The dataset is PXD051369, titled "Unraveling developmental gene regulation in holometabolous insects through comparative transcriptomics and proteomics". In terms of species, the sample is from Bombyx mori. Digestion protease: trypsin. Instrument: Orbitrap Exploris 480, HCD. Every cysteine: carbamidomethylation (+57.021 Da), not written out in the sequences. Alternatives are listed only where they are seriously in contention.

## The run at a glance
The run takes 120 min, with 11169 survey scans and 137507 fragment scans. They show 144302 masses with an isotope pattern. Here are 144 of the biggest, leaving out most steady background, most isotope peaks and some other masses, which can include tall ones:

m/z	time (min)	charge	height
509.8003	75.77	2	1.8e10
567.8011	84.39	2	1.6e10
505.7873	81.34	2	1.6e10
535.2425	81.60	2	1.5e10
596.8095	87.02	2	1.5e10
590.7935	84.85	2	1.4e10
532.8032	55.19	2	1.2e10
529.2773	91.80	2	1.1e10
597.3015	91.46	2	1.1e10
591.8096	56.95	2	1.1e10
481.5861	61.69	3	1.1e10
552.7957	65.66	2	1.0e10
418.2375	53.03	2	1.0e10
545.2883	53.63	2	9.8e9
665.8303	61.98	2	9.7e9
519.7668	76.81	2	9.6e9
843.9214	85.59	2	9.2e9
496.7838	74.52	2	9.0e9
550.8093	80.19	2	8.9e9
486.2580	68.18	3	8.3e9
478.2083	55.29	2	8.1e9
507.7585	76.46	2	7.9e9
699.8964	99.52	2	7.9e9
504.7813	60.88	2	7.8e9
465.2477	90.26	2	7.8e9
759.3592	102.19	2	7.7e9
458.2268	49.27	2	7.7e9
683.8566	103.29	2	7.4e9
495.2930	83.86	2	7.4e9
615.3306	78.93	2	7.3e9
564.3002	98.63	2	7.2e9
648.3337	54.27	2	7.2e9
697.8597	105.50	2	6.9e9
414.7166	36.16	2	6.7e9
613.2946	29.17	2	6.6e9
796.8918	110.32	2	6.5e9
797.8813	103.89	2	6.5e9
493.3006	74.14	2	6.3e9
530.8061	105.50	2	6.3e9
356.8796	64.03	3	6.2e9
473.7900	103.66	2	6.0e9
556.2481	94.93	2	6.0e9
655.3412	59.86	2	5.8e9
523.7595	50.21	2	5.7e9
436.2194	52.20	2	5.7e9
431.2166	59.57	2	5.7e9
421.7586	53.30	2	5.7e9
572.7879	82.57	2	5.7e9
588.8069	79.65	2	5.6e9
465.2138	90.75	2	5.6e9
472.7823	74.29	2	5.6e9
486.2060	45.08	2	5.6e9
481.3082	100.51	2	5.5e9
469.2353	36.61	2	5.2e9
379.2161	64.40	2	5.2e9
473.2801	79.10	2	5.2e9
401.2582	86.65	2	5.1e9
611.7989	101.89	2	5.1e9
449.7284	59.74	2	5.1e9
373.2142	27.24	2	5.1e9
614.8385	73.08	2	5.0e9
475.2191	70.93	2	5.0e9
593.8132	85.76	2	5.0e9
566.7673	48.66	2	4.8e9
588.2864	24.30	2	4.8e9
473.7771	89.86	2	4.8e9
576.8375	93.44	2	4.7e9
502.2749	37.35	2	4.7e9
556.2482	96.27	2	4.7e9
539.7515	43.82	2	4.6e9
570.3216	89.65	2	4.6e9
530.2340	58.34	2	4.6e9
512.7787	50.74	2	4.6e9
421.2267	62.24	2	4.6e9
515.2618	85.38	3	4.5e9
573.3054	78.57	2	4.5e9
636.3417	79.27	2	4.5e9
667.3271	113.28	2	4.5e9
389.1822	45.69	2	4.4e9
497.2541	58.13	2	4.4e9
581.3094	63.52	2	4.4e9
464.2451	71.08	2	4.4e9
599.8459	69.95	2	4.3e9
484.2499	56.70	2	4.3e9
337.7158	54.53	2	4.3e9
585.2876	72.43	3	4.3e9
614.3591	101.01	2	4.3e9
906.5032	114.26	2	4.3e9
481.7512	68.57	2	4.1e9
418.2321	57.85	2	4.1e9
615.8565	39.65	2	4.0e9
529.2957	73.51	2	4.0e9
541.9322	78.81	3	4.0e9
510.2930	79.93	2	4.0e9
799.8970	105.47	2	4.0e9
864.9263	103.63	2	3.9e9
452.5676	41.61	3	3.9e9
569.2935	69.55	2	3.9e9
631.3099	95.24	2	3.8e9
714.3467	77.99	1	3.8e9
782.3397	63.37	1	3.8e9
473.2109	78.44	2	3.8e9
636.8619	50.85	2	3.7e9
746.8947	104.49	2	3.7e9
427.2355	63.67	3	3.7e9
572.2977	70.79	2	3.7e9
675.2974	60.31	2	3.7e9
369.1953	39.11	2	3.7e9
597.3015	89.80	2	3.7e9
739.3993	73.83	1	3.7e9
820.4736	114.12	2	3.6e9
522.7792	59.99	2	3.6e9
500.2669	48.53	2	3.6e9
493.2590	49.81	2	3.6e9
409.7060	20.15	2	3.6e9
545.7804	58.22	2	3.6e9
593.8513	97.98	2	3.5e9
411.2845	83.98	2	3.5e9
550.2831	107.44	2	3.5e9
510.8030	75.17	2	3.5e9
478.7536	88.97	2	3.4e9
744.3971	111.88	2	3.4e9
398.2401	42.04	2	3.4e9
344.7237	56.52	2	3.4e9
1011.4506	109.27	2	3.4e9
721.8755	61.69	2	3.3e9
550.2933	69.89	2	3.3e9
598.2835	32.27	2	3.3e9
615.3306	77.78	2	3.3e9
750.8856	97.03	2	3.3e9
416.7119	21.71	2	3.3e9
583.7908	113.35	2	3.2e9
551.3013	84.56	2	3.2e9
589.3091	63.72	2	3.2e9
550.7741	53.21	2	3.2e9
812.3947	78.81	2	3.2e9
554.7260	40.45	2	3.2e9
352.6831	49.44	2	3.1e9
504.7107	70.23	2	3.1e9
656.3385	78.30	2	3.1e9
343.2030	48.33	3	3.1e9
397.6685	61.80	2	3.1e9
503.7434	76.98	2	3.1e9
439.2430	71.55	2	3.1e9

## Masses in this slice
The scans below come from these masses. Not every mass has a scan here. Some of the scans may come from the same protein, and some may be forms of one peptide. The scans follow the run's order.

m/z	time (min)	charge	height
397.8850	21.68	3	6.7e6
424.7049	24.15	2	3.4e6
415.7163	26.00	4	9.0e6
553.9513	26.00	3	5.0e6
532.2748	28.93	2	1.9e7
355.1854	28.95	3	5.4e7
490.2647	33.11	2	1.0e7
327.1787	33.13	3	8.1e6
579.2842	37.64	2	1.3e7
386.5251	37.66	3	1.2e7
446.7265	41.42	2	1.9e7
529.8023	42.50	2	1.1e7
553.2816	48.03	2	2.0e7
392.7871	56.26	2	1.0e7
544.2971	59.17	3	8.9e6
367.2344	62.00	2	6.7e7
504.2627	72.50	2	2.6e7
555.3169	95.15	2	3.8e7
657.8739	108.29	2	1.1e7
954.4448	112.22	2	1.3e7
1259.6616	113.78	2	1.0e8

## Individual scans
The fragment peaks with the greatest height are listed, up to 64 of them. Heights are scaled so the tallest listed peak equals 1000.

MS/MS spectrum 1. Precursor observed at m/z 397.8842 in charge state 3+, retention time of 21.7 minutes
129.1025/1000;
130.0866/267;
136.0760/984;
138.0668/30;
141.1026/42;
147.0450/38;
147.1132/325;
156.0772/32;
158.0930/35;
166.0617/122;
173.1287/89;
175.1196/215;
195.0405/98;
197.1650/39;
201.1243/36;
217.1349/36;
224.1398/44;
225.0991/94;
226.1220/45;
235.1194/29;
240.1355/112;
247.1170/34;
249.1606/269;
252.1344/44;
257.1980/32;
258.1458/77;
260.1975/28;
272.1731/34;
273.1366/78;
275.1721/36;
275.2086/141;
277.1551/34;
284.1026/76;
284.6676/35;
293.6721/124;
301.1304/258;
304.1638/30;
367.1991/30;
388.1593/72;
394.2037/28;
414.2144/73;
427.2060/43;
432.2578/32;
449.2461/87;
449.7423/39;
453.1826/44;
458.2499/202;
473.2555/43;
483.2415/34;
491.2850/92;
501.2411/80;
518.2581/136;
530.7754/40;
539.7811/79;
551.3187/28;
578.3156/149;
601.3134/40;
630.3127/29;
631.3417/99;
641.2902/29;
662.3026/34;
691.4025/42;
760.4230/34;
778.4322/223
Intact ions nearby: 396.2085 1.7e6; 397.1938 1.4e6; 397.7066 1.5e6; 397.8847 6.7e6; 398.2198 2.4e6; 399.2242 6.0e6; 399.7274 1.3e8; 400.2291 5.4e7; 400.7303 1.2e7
Interpretation: LYHSLSSEKK
Assignment confidence: 99%
Other possibilities: none
Source protein: Signal peptidase complex subunit 2 (692906, Q2F5W0)
Fragment assignments:
y1-H2O 129.1025
imm(Y) 136.0760
y1 147.1132
a2 249.1606
y1-NH3 130.0866
int. YH 301.1304
y7 778.4322
y8 2+ 458.2499
y5 578.3156
y2 275.2086
int. EK-H2O 240.1355
int. HS 225.0991
y4 491.2850
int. SL-CO 173.1287
y8-H2O 2+ 449.2461
y9 2+ 539.7811
int. YH-CO 273.1366
int. EK 258.1458
b3 414.2144
int. YHS 388.1593
y6 691.4025
y9-H2O 2+ 530.7754
int. SL 201.1243
y7-H2O 760.4230
b2 277.1551
y2-H2O 257.1980

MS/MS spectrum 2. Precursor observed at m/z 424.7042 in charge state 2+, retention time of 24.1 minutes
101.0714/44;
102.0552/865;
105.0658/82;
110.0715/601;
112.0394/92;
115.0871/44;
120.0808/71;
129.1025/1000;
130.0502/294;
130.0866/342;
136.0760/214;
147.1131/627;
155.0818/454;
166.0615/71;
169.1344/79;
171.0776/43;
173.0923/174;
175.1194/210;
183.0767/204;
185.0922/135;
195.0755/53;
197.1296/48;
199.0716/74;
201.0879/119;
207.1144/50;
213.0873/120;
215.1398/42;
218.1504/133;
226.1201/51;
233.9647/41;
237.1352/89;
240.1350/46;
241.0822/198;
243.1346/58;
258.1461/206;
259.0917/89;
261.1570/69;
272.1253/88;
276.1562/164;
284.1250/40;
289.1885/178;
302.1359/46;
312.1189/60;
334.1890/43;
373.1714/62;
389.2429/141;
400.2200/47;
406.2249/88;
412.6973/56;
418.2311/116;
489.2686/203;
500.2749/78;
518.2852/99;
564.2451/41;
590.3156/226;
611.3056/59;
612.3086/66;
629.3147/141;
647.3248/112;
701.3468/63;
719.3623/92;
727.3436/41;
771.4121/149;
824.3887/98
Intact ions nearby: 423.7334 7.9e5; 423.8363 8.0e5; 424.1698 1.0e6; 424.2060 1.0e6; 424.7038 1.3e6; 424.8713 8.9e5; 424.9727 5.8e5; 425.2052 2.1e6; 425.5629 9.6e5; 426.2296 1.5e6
Interpretation: [Acetyl]-SETAEAAK
Assignment confidence: 99%
Other possibilities: none
Source protein: Signal peptidase complex subunit 2 (692906, Q2F5W0)
Fragment assignments:
y1-H2O 129.1025
a1 102.0552
y1 147.1131
y1-NH3 130.0866
b1 130.0502
y6 590.3156
y5 489.2686
b2-H2O 241.0822
y3 289.1885
y2 218.1504
y4 418.2311
y7 719.3623
b2 259.0917
int. AEA 272.1253
y7-H2O 701.3468
int. TAEA 373.1714
y4-H2O 400.2200
int. ETA 302.1359
int. ETA-H2O 284.1250

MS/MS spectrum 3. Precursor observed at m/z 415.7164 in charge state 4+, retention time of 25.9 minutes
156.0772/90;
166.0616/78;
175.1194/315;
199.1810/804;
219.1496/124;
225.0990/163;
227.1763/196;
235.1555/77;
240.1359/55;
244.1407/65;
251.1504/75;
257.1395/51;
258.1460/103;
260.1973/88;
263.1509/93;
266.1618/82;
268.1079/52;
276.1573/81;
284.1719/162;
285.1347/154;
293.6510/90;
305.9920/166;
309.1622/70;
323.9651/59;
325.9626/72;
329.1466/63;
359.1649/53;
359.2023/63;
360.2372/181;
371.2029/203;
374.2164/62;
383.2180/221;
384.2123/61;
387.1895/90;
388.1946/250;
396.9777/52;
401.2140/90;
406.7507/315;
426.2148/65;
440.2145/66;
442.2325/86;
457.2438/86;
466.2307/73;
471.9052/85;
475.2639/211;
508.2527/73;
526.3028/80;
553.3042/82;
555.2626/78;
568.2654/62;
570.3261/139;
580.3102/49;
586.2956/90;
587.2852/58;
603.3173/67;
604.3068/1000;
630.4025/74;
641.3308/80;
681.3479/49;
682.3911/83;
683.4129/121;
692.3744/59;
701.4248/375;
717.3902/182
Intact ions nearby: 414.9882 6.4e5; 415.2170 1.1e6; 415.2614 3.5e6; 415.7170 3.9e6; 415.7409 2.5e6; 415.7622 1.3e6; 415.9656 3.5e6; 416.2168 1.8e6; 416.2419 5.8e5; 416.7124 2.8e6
Interpretation: VFHEQLHQGNVSHK
Assignment confidence: 90%
Other possibilities: none
Source protein: Mitochondrial fission 1 protein (101738081, A0A8R2ALT6)
Fragment assignments:
y3 371.2029
y2 284.1719
a2 219.1496
y12 3+ 471.9052
y2-H2O 266.1618
y6 641.3308
y11 3+ 426.2148
b10-NH3 2+ 587.2852
y7 3+ 257.1395

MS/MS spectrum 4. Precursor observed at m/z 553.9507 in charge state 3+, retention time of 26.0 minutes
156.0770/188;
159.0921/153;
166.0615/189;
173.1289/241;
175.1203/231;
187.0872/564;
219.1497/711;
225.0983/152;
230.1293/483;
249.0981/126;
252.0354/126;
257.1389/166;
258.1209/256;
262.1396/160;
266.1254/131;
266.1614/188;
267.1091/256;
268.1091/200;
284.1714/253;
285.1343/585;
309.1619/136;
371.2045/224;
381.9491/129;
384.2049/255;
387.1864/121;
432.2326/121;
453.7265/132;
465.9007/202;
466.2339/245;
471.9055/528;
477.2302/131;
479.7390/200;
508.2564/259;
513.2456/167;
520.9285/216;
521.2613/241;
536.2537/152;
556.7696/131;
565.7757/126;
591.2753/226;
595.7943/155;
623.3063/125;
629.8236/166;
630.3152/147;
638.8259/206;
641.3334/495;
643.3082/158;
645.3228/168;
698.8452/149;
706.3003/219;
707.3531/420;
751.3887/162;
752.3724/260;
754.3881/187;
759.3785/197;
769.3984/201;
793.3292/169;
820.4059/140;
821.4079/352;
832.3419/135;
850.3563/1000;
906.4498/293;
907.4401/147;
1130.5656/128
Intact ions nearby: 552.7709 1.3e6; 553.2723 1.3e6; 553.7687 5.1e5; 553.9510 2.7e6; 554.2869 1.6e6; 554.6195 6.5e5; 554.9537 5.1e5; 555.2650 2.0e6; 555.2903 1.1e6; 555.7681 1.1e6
Same neutral mass as scan 3, in a different charge state and at about the same time. The peaks in common include scan 3's y2, y3, y6 and y12 3+.
Interpretation: VFHEQLHQGNVSHK
Assignment confidence: 99%
Other possibilities: none
Source protein: Mitochondrial fission 1 protein (101738081, A0A8R2ALT6)
Fragment assignments:
a2 219.1497
y12 3+ 471.9055
y6 641.3334
y12 2+ 707.3531
y8 906.4498
y7-NH3 752.3724
b3 384.2049
y2 284.1714
y13 3+ isotope 521.2613
y3 371.2045
y13 3+ 520.9285
y11 2+ 638.8259
y7 769.3984
y2-H2O 266.1614
b6 754.3881
b11 2+ 645.3228
b4 513.2456
y11-H2O 2+ 629.8236
y7-H2O 751.3887
b10 2+ 595.7943
y12-NH3 2+ 698.8452
y11-NH3 2+ 630.3152
y8 2+ 453.7265
y10-NH3 1130.5656

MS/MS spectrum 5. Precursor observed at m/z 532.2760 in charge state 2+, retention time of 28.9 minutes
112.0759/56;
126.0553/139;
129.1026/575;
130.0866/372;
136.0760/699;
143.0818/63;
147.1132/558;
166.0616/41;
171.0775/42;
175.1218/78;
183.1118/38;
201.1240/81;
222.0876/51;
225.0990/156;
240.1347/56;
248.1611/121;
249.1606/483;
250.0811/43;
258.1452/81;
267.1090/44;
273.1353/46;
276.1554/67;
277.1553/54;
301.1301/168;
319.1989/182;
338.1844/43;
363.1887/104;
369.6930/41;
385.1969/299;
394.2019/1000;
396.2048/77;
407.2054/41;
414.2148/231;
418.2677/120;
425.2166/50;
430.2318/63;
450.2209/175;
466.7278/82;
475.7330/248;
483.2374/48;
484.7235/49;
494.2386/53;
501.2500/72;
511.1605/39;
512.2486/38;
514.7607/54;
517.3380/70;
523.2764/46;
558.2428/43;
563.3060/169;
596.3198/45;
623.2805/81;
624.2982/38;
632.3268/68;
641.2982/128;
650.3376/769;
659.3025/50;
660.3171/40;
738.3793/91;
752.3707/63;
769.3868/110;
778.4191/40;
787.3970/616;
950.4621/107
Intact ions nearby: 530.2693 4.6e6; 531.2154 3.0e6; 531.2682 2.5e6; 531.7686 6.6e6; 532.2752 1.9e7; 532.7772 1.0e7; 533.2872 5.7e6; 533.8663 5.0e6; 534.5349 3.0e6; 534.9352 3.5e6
Relative to scan 1, the neutral mass is about 128.09 Da lighter. The peaks in common include that scan's b2, b3 and y1. Shifted by that mass, divided by the ion's charge: scan 1's y4 to 363.1887 (y3 here), y5 to 450.2209 (y4 here), y6 to 563.3060 (y5 here), y7 to 650.3376 (y6 here), y8 2+ to 394.2019 (y7 2+ here).
Interpretation: LYHSLSSEK
Assignment confidence: 99%
Other possibilities: none
Source protein: Signal peptidase complex subunit 2 (692906, Q2F5W0)
Fragment assignments:
y7 2+ 394.2019
y6 650.3376
imm(Y) 136.0760
y7 787.3970
y1-H2O 129.1026
y1 147.1132
a2 249.1606
y1-NH3 130.0866
y7-H2O 2+ 385.1969
y8 2+ 475.7330
b3 414.2148
y4 450.2209
y5 563.3060
int. YH 301.1301
int. HS 225.0990
y7-H2O 769.3868
y8 950.4621
y3 363.1887
y8-H2O 2+ 466.7278
int. SL 201.1240
y2-H2O 258.1452
b3-H2O 396.2048
b4 501.2500
y6-H2O 632.3268
y2 276.1554
b2 277.1553
int. HSLS 425.2166
b4-H2O 483.2374
int. YH-CO 273.1353
prec-H2O 2+ 523.2764
b5-H2O 596.3198
int. HSL 338.1844
int. SL-H2O 183.1118

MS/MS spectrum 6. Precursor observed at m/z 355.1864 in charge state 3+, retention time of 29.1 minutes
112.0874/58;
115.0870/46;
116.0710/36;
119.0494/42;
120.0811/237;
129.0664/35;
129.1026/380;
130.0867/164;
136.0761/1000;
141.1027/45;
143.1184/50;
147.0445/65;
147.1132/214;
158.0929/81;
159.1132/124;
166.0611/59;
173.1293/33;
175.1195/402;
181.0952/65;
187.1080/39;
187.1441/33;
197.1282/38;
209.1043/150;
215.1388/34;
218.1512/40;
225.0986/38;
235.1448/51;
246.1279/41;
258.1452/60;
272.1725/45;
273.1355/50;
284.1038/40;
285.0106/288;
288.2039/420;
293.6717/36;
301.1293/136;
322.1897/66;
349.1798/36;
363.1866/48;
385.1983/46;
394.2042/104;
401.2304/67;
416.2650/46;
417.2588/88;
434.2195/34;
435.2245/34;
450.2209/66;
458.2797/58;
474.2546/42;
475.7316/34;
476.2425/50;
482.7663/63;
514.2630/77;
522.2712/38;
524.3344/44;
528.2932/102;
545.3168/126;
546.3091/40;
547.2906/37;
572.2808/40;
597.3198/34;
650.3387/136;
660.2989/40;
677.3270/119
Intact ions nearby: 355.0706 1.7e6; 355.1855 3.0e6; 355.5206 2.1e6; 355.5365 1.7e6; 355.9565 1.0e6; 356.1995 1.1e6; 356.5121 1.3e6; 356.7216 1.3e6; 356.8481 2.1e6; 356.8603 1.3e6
Same neutral mass as scan 5, at another charge and at about the same time. The peaks in common include scan 5's y1, y3, y4, y6, y7 2+ and y8 2+.
Interpretation: LYHSLSSEK
Assignment confidence: 99%
Other possibilities: none
Source protein: Signal peptidase complex subunit 2 (692906, Q2F5W0)
Fragment assignments:
imm(Y) 136.0761
y1-H2O 129.1026
y1 147.1132
y1-NH3 130.0867
y6 650.3387
y7 2+ 394.2042
y4 450.2209
y2-H2O 258.1452
y3 363.1866
y7-H2O 2+ 385.1983
prec-H2O 3+ 349.1798
y8 2+ 475.7316

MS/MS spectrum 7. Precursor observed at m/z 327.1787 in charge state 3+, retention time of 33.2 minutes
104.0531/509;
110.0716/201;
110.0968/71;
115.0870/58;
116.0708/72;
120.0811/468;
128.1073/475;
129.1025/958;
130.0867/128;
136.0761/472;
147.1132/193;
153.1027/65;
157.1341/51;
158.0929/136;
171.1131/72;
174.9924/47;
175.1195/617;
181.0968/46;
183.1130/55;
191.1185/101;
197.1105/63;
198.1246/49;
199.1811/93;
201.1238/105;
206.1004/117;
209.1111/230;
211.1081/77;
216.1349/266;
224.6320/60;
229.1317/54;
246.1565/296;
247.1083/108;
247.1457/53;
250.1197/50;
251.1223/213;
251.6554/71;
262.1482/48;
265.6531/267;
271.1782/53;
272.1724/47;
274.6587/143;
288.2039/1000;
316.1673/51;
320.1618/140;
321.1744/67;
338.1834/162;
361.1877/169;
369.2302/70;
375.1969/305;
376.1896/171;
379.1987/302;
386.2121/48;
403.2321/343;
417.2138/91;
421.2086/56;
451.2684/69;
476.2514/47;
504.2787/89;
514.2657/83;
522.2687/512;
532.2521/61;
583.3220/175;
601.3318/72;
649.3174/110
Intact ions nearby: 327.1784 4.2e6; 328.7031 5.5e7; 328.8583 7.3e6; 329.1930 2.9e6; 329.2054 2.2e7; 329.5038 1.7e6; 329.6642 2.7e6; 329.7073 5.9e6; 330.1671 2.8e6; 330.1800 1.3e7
Interpretation: SKYPTDIR
Assignment confidence: 99%
Other possibilities: none
Source protein: Mitochondrial fission 1 protein (101738081, A0A8R2ALT6)
Fragment assignments:
y2 288.2039
y1 175.1195
imm(Y) 136.0761
y3 403.2321
b3 379.1987
b2 216.1349
y5-H2O 583.3220
b3-H2O 361.1877
y1-NH3 158.0929
y4 504.2787
y5 601.3318
prec-H2O 3+ 321.1744
y2-NH3 271.1782
b2-H2O 198.1246
b4 476.2514
b3-H2O 2+ 181.0968

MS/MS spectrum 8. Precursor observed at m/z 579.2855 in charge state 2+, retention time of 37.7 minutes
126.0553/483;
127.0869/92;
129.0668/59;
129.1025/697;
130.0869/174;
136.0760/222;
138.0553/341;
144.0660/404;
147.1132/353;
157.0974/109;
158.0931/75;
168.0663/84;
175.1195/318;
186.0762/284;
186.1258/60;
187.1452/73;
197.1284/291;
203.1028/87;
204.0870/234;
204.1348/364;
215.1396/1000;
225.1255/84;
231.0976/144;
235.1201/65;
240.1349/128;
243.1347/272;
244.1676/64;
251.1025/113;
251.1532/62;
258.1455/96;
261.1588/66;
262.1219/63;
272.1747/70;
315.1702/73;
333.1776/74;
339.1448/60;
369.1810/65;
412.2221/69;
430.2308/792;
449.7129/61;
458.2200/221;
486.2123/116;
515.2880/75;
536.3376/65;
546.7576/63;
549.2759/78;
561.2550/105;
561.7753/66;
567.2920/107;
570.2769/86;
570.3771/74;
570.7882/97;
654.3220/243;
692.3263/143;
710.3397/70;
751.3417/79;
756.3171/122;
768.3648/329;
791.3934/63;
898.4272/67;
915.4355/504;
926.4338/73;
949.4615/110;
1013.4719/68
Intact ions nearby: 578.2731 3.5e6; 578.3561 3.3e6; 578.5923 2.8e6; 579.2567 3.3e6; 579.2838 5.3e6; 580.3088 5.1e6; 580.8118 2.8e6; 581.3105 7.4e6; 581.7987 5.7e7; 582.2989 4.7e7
Interpretation: ELFNSHPEGK
Assignment confidence: 99%
Other possibilities: none
Source protein: Mitochondrial fission 1 protein (101738081, A0A8R2ALT6)
Fragment assignments:
a2 215.1396
y4 430.2308
y1-H2O 129.1025
y8 915.4355
y2 204.1348
y1 147.1132
y7 768.3648
b2 243.1347
y6 654.3220
y8 2+ 458.2200
y1-NH3 130.0869
int. FNSH 486.2123
y5 567.2920
prec-H2O 2+ 570.2769
b2-H2O 225.1255
y7-NH3 751.3417
y5-H2O 549.2759
y3 333.1776
y3-H2O 315.1702
y4-H2O 412.2221
int. LF 261.1588
int. HP 235.1201
int. FN 262.1219
int. NSH 339.1448
y2-H2O 186.1258

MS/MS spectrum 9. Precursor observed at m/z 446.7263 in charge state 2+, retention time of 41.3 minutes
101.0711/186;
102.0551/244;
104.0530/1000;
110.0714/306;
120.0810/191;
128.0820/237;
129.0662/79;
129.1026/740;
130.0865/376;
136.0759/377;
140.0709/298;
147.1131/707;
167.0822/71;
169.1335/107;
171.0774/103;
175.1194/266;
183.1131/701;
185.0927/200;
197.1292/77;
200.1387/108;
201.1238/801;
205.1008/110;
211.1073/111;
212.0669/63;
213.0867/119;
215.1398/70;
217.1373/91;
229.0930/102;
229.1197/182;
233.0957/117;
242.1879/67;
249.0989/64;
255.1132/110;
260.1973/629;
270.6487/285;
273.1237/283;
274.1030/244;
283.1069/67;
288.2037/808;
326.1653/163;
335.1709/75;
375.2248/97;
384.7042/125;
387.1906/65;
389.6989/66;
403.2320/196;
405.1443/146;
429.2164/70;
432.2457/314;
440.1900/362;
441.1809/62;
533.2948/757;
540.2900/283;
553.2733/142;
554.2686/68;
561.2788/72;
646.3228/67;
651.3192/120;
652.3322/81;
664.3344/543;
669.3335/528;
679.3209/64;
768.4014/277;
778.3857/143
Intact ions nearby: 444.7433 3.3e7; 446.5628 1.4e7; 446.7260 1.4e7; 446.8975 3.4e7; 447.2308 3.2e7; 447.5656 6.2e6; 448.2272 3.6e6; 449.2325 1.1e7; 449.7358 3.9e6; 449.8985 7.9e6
Interpretation: EVMTGDLK
Assignment confidence: 99%
Other possibilities: none
Source protein: Signal peptidase complex subunit 2 (692906, Q2F5W0)
Fragment assignments:
imm(M) 104.0530
a2 201.1238
y5 533.2948
y1-H2O 129.1026
y1 147.1131
y2 260.1973
y6 664.3344
y1-NH3 130.0865
y4 432.2457
a1 102.0551
int. TGD 274.1030
b2 229.1197
int. MTGD 405.1443
b2-H2O 211.1073
y3 375.2248
y2-H2O 242.1879
y6-H2O 646.3228
int. TGDL 387.1906

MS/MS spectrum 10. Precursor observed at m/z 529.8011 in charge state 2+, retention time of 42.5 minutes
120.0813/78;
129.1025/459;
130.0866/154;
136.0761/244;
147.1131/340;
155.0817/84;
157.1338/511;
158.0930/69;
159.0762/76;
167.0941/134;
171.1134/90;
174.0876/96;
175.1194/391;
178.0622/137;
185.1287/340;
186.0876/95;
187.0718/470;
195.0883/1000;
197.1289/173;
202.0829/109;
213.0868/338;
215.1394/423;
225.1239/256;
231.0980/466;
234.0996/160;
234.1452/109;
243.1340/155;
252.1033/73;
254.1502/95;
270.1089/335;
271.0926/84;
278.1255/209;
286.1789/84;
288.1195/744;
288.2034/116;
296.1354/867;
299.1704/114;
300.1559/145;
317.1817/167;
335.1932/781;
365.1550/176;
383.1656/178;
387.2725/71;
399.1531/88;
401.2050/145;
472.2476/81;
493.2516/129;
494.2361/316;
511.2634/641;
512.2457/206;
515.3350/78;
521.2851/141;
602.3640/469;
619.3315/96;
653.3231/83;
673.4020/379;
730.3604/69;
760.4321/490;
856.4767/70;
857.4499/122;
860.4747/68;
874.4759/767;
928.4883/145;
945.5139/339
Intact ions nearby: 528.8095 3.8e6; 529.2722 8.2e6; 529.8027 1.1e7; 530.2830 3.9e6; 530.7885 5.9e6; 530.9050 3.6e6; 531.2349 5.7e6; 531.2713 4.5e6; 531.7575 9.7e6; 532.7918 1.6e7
Interpretation: LANSASQVIR
Assignment confidence: 99%
Other possibilities: none
Source protein: Fibrillar collagen NC1 domain-containing protein (A0A8R2AI23)
Fragment assignments:
y8 874.4759
a2 157.1338
y7 760.4321
y5 602.3640
y1 175.1194
y6 673.4020
b2 185.1287
y9 945.5139
y9-NH3 928.4883
prec-NH3 2+ 521.2851
y8-NH3 857.4499
y2 288.2034
b3 299.1704
y4 515.3350
y3 387.2725
y1-NH3 158.0930

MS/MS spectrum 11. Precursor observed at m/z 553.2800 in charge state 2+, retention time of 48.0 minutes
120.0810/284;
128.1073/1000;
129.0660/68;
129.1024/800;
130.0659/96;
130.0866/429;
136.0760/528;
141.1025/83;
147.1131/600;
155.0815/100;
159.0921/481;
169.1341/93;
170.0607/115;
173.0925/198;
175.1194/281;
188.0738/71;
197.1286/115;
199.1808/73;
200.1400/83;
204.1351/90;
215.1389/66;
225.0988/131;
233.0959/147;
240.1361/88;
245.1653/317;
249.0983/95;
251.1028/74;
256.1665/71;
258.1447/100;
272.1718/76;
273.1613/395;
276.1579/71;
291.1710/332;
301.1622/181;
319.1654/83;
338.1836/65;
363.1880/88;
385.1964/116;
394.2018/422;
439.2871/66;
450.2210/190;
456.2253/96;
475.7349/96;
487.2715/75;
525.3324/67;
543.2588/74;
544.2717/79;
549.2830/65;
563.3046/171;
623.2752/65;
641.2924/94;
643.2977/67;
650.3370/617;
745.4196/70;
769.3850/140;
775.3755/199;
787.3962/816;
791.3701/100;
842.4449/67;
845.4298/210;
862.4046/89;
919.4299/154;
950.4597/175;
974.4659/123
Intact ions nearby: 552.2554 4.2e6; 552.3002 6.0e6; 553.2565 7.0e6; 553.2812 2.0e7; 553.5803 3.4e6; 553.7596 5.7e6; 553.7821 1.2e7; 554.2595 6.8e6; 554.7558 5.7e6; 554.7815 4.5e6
Compared with scan 5, this peptide measures about 42.01 Da heavier. The peaks in common include scan 5's y3, y4, y5, y6, y7, y7 2+, y8 and y8 2+. Shifted by that mass: that scan's b2 to 319.1654, b3 to 456.2253, b4 to 543.2588.
Interpretation: [Acetyl]-LYHSLSSEK
Assignment confidence: 85%
Other possibilities: another sequence or form (15%)
Source protein: Signal peptidase complex subunit 2 (692906, Q2F5W0)
Fragment assignments:
a1 128.1073
y7 787.3962
y1-H2O 129.1024
y6 650.3370
y1 147.1131
imm(Y) 136.0760
y1-NH3 130.0866
y7 2+ 394.2018
a2 291.1710
y4 450.2210
y8 950.4597
y5 563.3046
y7-H2O 769.3850
int. HS 225.0988
y7-H2O 2+ 385.1964
y2-H2O 258.1447
b3 456.2253
y8 2+ 475.7349
y3 363.1880
b2 319.1654
prec-H2O 2+ 544.2717
b4 543.2588
y2 276.1579
int. HSL 338.1836

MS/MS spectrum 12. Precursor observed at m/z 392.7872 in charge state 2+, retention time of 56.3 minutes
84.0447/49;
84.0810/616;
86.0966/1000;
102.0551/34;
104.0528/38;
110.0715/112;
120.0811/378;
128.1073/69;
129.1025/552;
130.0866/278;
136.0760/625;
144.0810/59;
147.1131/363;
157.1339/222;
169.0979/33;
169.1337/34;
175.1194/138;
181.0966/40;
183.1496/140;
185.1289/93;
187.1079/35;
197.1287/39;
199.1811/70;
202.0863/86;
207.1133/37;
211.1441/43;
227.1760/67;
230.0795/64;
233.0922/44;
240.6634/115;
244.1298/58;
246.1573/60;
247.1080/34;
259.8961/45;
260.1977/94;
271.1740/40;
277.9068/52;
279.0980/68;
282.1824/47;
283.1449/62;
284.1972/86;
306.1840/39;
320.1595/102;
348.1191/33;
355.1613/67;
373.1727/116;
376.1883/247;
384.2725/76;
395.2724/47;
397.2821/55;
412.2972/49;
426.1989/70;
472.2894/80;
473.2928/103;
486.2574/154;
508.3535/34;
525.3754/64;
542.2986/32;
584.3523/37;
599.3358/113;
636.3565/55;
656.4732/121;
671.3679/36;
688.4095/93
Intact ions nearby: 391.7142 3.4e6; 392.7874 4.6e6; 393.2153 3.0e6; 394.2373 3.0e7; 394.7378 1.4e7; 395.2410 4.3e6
Interpretation: KGILLLK
Assignment confidence: 95%
Other possibilities: none
Source protein: Mitochondrial fission 1 protein (101738081, A0A8R2ALT6)
Fragment assignments:
imm(L/I) 86.0966
imm(K-NH3) 84.0810
y1-H2O 129.1025
y1 147.1131
y1-NH3 130.0866
y6 656.4732
y2 260.1977
int. GIL 284.1972
prec-NH3 2+ 384.2725
b5 525.3754
int. GILL 397.2821
b4 412.2972
b3-NH3 282.1824
b5-NH3 508.3535
b2-NH3 169.0979

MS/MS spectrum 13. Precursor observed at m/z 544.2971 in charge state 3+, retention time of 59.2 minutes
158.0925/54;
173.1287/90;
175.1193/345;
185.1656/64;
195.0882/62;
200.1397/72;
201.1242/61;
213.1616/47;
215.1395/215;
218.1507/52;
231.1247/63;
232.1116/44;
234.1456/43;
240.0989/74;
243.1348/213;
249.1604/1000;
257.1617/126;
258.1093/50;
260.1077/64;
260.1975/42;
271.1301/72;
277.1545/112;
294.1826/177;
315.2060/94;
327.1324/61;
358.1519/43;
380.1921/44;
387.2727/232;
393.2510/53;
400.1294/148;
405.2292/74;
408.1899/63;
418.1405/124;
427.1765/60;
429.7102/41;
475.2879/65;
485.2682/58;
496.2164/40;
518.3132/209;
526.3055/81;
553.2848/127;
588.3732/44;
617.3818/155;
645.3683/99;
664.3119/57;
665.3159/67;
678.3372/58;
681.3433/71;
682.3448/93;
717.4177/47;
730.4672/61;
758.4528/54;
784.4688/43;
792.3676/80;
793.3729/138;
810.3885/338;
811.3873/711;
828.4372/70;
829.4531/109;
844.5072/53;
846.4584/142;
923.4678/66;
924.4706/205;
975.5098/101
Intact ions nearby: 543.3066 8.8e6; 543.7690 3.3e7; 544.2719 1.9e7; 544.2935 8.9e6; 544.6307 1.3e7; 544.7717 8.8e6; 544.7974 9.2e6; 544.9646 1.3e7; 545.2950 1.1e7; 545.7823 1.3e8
Interpretation: KHDDKYNLVIVMR
Assignment confidence: 90%
Other possibilities: none
Source protein: Signal peptidase complex subunit 2 (692906, Q2F5W0)
Fragment assignments:
y1 175.1193
y4 518.3132
y5 617.3818
y3 405.2292
b4-NH3 2+ 240.0989
y6 730.4672
y1-NH3 158.0925
y7 844.5072
b4 496.2164
Apparently also in the isolation window: YIEQCVFK (2+), giving b2 277.1545, y2 294.1826, y3 393.2510, y4 553.2848, y5 681.3433, y6 810.3885, y7 923.4678

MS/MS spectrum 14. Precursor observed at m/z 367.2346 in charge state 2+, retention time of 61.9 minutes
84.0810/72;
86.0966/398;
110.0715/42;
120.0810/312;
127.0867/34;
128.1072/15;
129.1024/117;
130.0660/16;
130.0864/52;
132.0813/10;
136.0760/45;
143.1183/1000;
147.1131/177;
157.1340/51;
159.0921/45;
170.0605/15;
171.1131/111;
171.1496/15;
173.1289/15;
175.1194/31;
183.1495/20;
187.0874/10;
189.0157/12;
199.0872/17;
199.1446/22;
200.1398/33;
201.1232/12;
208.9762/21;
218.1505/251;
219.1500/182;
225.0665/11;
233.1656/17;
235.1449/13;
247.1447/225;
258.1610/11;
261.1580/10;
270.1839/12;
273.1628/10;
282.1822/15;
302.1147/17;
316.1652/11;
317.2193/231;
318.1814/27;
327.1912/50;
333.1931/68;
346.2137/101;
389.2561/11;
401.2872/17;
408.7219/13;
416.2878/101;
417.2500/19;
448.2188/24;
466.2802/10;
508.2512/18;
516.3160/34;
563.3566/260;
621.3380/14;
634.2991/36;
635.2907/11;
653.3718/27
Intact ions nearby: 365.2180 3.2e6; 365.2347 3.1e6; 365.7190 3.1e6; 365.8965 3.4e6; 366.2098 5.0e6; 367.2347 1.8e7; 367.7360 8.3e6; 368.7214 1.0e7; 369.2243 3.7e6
Interpretation: GIFVVAK
Assignment confidence: 70%
Other possibilities: another sequence or form (30%)
Source protein: Signal peptidase complex subunit 2 (692906, Q2F5W0), if the peptide is right
Fragment assignments:
a2 143.1183
imm(L/I) 86.0966
imm(F) 120.0810
y5 563.3566
y2 218.1505
y3 317.2193
int. FV 247.1447
int. FV-CO 219.1500
y1 147.1131
y1-H2O 129.1024
b2 171.1131
int. FVV 346.2137
y4 416.2878
imm(K-NH3) 84.0810
y1-NH3 130.0864
b5 516.3160
y2-H2O 200.1398
b3 318.1814
int. VV 199.1446
b4 417.2500
int. IF-CO 233.1656
int. VV-CO 171.1496
y5 2+ 282.1822
y2-NH3 201.1232
int. VVA 270.1839
a4 389.2561
int. IF 261.1580

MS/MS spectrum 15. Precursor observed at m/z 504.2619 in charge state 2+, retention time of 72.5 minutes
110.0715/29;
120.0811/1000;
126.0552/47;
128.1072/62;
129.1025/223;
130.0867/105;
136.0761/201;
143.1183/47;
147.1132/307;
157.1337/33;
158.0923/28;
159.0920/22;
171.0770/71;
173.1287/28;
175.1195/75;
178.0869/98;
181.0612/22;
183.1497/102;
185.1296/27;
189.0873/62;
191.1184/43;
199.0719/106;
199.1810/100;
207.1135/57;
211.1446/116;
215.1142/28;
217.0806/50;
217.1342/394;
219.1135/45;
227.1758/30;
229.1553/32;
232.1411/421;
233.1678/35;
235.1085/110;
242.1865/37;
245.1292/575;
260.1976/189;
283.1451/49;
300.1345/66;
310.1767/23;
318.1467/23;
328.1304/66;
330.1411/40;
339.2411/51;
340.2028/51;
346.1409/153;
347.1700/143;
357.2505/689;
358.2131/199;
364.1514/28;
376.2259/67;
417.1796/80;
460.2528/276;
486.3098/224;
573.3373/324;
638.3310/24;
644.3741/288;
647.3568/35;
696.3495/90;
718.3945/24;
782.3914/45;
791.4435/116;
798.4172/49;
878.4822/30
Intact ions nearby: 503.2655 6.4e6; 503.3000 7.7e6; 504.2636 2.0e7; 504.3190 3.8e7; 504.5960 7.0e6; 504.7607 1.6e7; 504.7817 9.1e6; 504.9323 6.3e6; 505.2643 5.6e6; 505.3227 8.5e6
Interpretation: ESFALIDGR
Assignment confidence: 99%
Other possibilities: none
Source protein: Signal peptidase complex subunit 2 (692906, Q2F5W0)
Fragment assignments:
imm(F) 120.0811
y2 232.1411
y5 573.3373
y6 644.3741
y4 460.2528
b3-H2O 346.1409
y3 347.1700
y7 791.4435
b2-H2O 199.0719
b4-H2O 417.1796
y1 175.1195
a2 189.0873
b2 217.0806
y3-NH3 330.1411
y8 878.4822
y1-NH3 158.0923
y2-NH3 215.1142
b3 364.1514

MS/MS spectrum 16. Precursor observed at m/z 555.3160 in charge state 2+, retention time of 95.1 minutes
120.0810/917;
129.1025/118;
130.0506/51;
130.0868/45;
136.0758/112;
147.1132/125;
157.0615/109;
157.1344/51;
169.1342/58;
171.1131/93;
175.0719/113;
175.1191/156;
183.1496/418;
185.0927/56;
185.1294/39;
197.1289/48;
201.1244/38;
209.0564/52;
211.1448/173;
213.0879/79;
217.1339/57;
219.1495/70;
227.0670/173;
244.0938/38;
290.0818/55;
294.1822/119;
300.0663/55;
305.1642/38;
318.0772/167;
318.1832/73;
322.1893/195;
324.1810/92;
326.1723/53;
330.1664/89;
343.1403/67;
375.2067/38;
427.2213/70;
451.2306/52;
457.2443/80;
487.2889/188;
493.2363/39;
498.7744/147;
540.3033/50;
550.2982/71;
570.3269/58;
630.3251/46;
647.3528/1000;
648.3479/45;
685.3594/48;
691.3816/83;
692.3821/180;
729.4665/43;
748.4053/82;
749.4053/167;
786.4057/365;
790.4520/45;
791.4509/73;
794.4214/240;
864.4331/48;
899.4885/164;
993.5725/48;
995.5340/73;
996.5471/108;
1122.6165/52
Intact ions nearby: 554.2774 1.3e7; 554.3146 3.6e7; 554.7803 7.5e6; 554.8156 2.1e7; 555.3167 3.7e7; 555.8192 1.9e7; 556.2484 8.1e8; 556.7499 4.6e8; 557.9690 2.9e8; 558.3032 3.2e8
Interpretation: LPITDIYFK
Assignment confidence: 99%
Other possibilities: none
Source protein: Fibrillar collagen NC1 domain-containing protein (A0A8R2AI23)
Fragment assignments:
imm(F) 120.0810
a2 183.1496
y6 786.4057
b2 211.1448
y7 899.4885
y8 2+ 498.7744
y1 147.1132
y2 294.1822
y1-H2O 129.1025
imm(Y) 136.0758
y8 996.5471
int. ITD 330.1664
y3 457.2443
int. PITD 427.2213
y4 570.3269
b5 540.3033
y5 685.3594
y1-NH3 130.0868
Apparently also in the isolation window: IGFVGFPSVGK (2+), giving b2 171.1131, b3 318.1832, y5 487.2889, y7 691.3816, y8 790.4520

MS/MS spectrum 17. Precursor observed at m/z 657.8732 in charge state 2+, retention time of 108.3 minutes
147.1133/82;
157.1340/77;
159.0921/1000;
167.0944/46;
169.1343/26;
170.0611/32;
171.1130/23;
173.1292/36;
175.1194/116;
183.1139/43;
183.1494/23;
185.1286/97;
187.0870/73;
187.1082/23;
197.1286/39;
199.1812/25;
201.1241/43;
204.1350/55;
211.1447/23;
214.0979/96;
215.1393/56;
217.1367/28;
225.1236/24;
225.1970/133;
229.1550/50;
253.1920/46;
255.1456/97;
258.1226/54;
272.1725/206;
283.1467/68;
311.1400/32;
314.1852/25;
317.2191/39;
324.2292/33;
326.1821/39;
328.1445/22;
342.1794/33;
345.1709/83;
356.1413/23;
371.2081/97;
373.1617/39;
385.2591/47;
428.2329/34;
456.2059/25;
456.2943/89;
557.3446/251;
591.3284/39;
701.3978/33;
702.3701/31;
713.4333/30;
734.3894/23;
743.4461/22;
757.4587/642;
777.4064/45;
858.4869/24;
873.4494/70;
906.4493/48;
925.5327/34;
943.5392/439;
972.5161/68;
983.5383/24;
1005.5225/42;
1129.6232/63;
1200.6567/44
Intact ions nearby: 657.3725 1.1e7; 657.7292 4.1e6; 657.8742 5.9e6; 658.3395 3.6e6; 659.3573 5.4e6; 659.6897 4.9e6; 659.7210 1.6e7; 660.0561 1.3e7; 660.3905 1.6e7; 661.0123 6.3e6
Interpretation: LAWWTVTAIPR at M+1
Assignment confidence: 99%
Other possibilities: none
Source protein: Uncharacterized protein (A0A8R1WJE2)
Fragment assignments:
imm(W) 159.0921
y7 757.4587
y8 943.5392
y5 557.3446
y2 272.1725
y1 175.1194
b2 185.1286
y2-NH3 255.1456
b3 371.2081
y4 456.2943
a2 157.1340
y9 1129.6232
int. AW 258.1226
y3 385.2591
y10 1200.6567
int. TV-H2O 183.1139
int. TV 201.1241
int. TV-CO 173.1292
y8-H2O 925.5327
int. IP-CO 183.1494
int. IP 211.1447

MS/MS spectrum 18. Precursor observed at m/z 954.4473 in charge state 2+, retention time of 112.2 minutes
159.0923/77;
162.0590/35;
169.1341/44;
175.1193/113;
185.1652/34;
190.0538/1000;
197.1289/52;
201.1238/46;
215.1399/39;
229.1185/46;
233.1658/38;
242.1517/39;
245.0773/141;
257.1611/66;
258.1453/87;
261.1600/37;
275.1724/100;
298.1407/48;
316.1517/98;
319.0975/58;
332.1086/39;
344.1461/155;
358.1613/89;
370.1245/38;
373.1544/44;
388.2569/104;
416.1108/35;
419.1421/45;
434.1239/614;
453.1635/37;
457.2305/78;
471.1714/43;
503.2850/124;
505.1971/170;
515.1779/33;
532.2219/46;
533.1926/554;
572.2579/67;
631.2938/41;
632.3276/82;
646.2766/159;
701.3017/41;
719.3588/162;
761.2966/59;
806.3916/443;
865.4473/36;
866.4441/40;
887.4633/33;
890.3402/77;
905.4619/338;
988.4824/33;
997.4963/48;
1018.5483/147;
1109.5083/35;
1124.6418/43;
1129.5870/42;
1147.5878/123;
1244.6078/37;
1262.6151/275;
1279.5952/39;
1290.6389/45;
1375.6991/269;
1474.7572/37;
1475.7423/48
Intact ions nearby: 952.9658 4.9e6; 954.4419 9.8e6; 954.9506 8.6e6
Interpretation: [Acetyl]-M[Oxidation]EDVLDEIVSSEDLQK
Assignment confidence: 99%
Other possibilities: none
Source protein: Mitochondrial fission 1 protein (101738081, A0A8R2ALT6)
Fragment assignments:
b1 190.0538
b3 434.1239
b4 533.1926
y7 806.3916
y8 905.4619
y11 1262.6151
y12 1375.6991
a4 505.1971
y6 719.3588
b5 646.2766
int. EDV 344.1461
y9 1018.5483
int. ED 245.0773
y4 503.2850
y10 1147.5878
y3 388.2569
y2 275.1724
int. LDE 358.1613
y2-NH3 258.1453
y5 632.3276
int. EDVL 457.2305
b7 890.3402
y2-H2O 257.1611
b2 319.0975
int. LD-CO 201.1238
int. LD 229.1185
int. SSED 419.1421
y10-H2O 1129.5870
int. SED 332.1086
int. LQ 242.1517
b3-CH4SO 370.1245
y11-H2O 1244.6078
y13 1474.7572
a1 162.0590
b3-H2O 416.1108
b4-H2O 515.1779

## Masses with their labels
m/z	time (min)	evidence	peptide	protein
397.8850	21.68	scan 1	LYHSLSSEKK	Signal peptidase complex subunit 2 (Q2F5W0)
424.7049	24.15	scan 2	[Acetyl]-SETAEAAK	Signal peptidase complex subunit 2 (Q2F5W0)
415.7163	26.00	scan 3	VFHEQLHQGNVSHK	Mitochondrial fission 1 protein (A0A8R2ALT6)
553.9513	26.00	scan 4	VFHEQLHQGNVSHK	Mitochondrial fission 1 protein (A0A8R2ALT6)
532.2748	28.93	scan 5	LYHSLSSEK	Signal peptidase complex subunit 2 (Q2F5W0)
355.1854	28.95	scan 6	LYHSLSSEK	Signal peptidase complex subunit 2 (Q2F5W0)
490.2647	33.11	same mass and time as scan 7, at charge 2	SKYPTDIR	Mitochondrial fission 1 protein (A0A8R2ALT6)
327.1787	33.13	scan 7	SKYPTDIR	Mitochondrial fission 1 protein (A0A8R2ALT6)
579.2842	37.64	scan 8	ELFNSHPEGK	Mitochondrial fission 1 protein (A0A8R2ALT6)
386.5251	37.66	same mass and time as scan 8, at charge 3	ELFNSHPEGK	Mitochondrial fission 1 protein (A0A8R2ALT6)
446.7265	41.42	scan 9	EVMTGDLK	Signal peptidase complex subunit 2 (Q2F5W0)
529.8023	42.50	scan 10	LANSASQVIR	Fibrillar collagen NC1 domain-containing protein (A0A8R2AI23)
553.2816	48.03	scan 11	[Acetyl]-LYHSLSSEK	Signal peptidase complex subunit 2 (Q2F5W0)
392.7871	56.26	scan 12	KGILLLK	Mitochondrial fission 1 protein (A0A8R2ALT6)
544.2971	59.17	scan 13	KHDDKYNLVIVMR	Signal peptidase complex subunit 2 (Q2F5W0)
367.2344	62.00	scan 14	GIFVVAK (uncertain)	Signal peptidase complex subunit 2 (Q2F5W0), if the peptide is right
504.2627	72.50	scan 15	ESFALIDGR	Signal peptidase complex subunit 2 (Q2F5W0)
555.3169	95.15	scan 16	LPITDIYFK	Fibrillar collagen NC1 domain-containing protein (A0A8R2AI23)
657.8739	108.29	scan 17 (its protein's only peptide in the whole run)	LAWWTVTAIPR at M+1	Uncharacterized protein (A0A8R1WJE2) (rests on one peptide)
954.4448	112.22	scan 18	[Acetyl]-M[Oxidation]EDVLDEIVSSEDLQK	Mitochondrial fission 1 protein (A0A8R2ALT6)
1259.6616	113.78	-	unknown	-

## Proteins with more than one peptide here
- Scans 1, 2, 5, 6, 9, 11, 13 and 15: 6 peptides of Signal peptidase complex subunit 2 (692906, Q2F5W0). These scans cover residues 2-9, 28-35, 38-46, 124-136 and 173-182 of its 184 residues. Scan 14 may belong here too.
- Scans 3, 4, 7, 8, 12 and 18: 5 peptides of Mitochondrial fission 1 protein (101738081, A0A8R2ALT6). These scans cover residues 1-16, 20-33 and 45-69 of its 149 residues.
- Scans 10 and 16: 2 peptides of Fibrillar collagen NC1 domain-containing protein (A0A8R2AI23). These scans cover residues 161-170 and 243-251 of its 271 residues.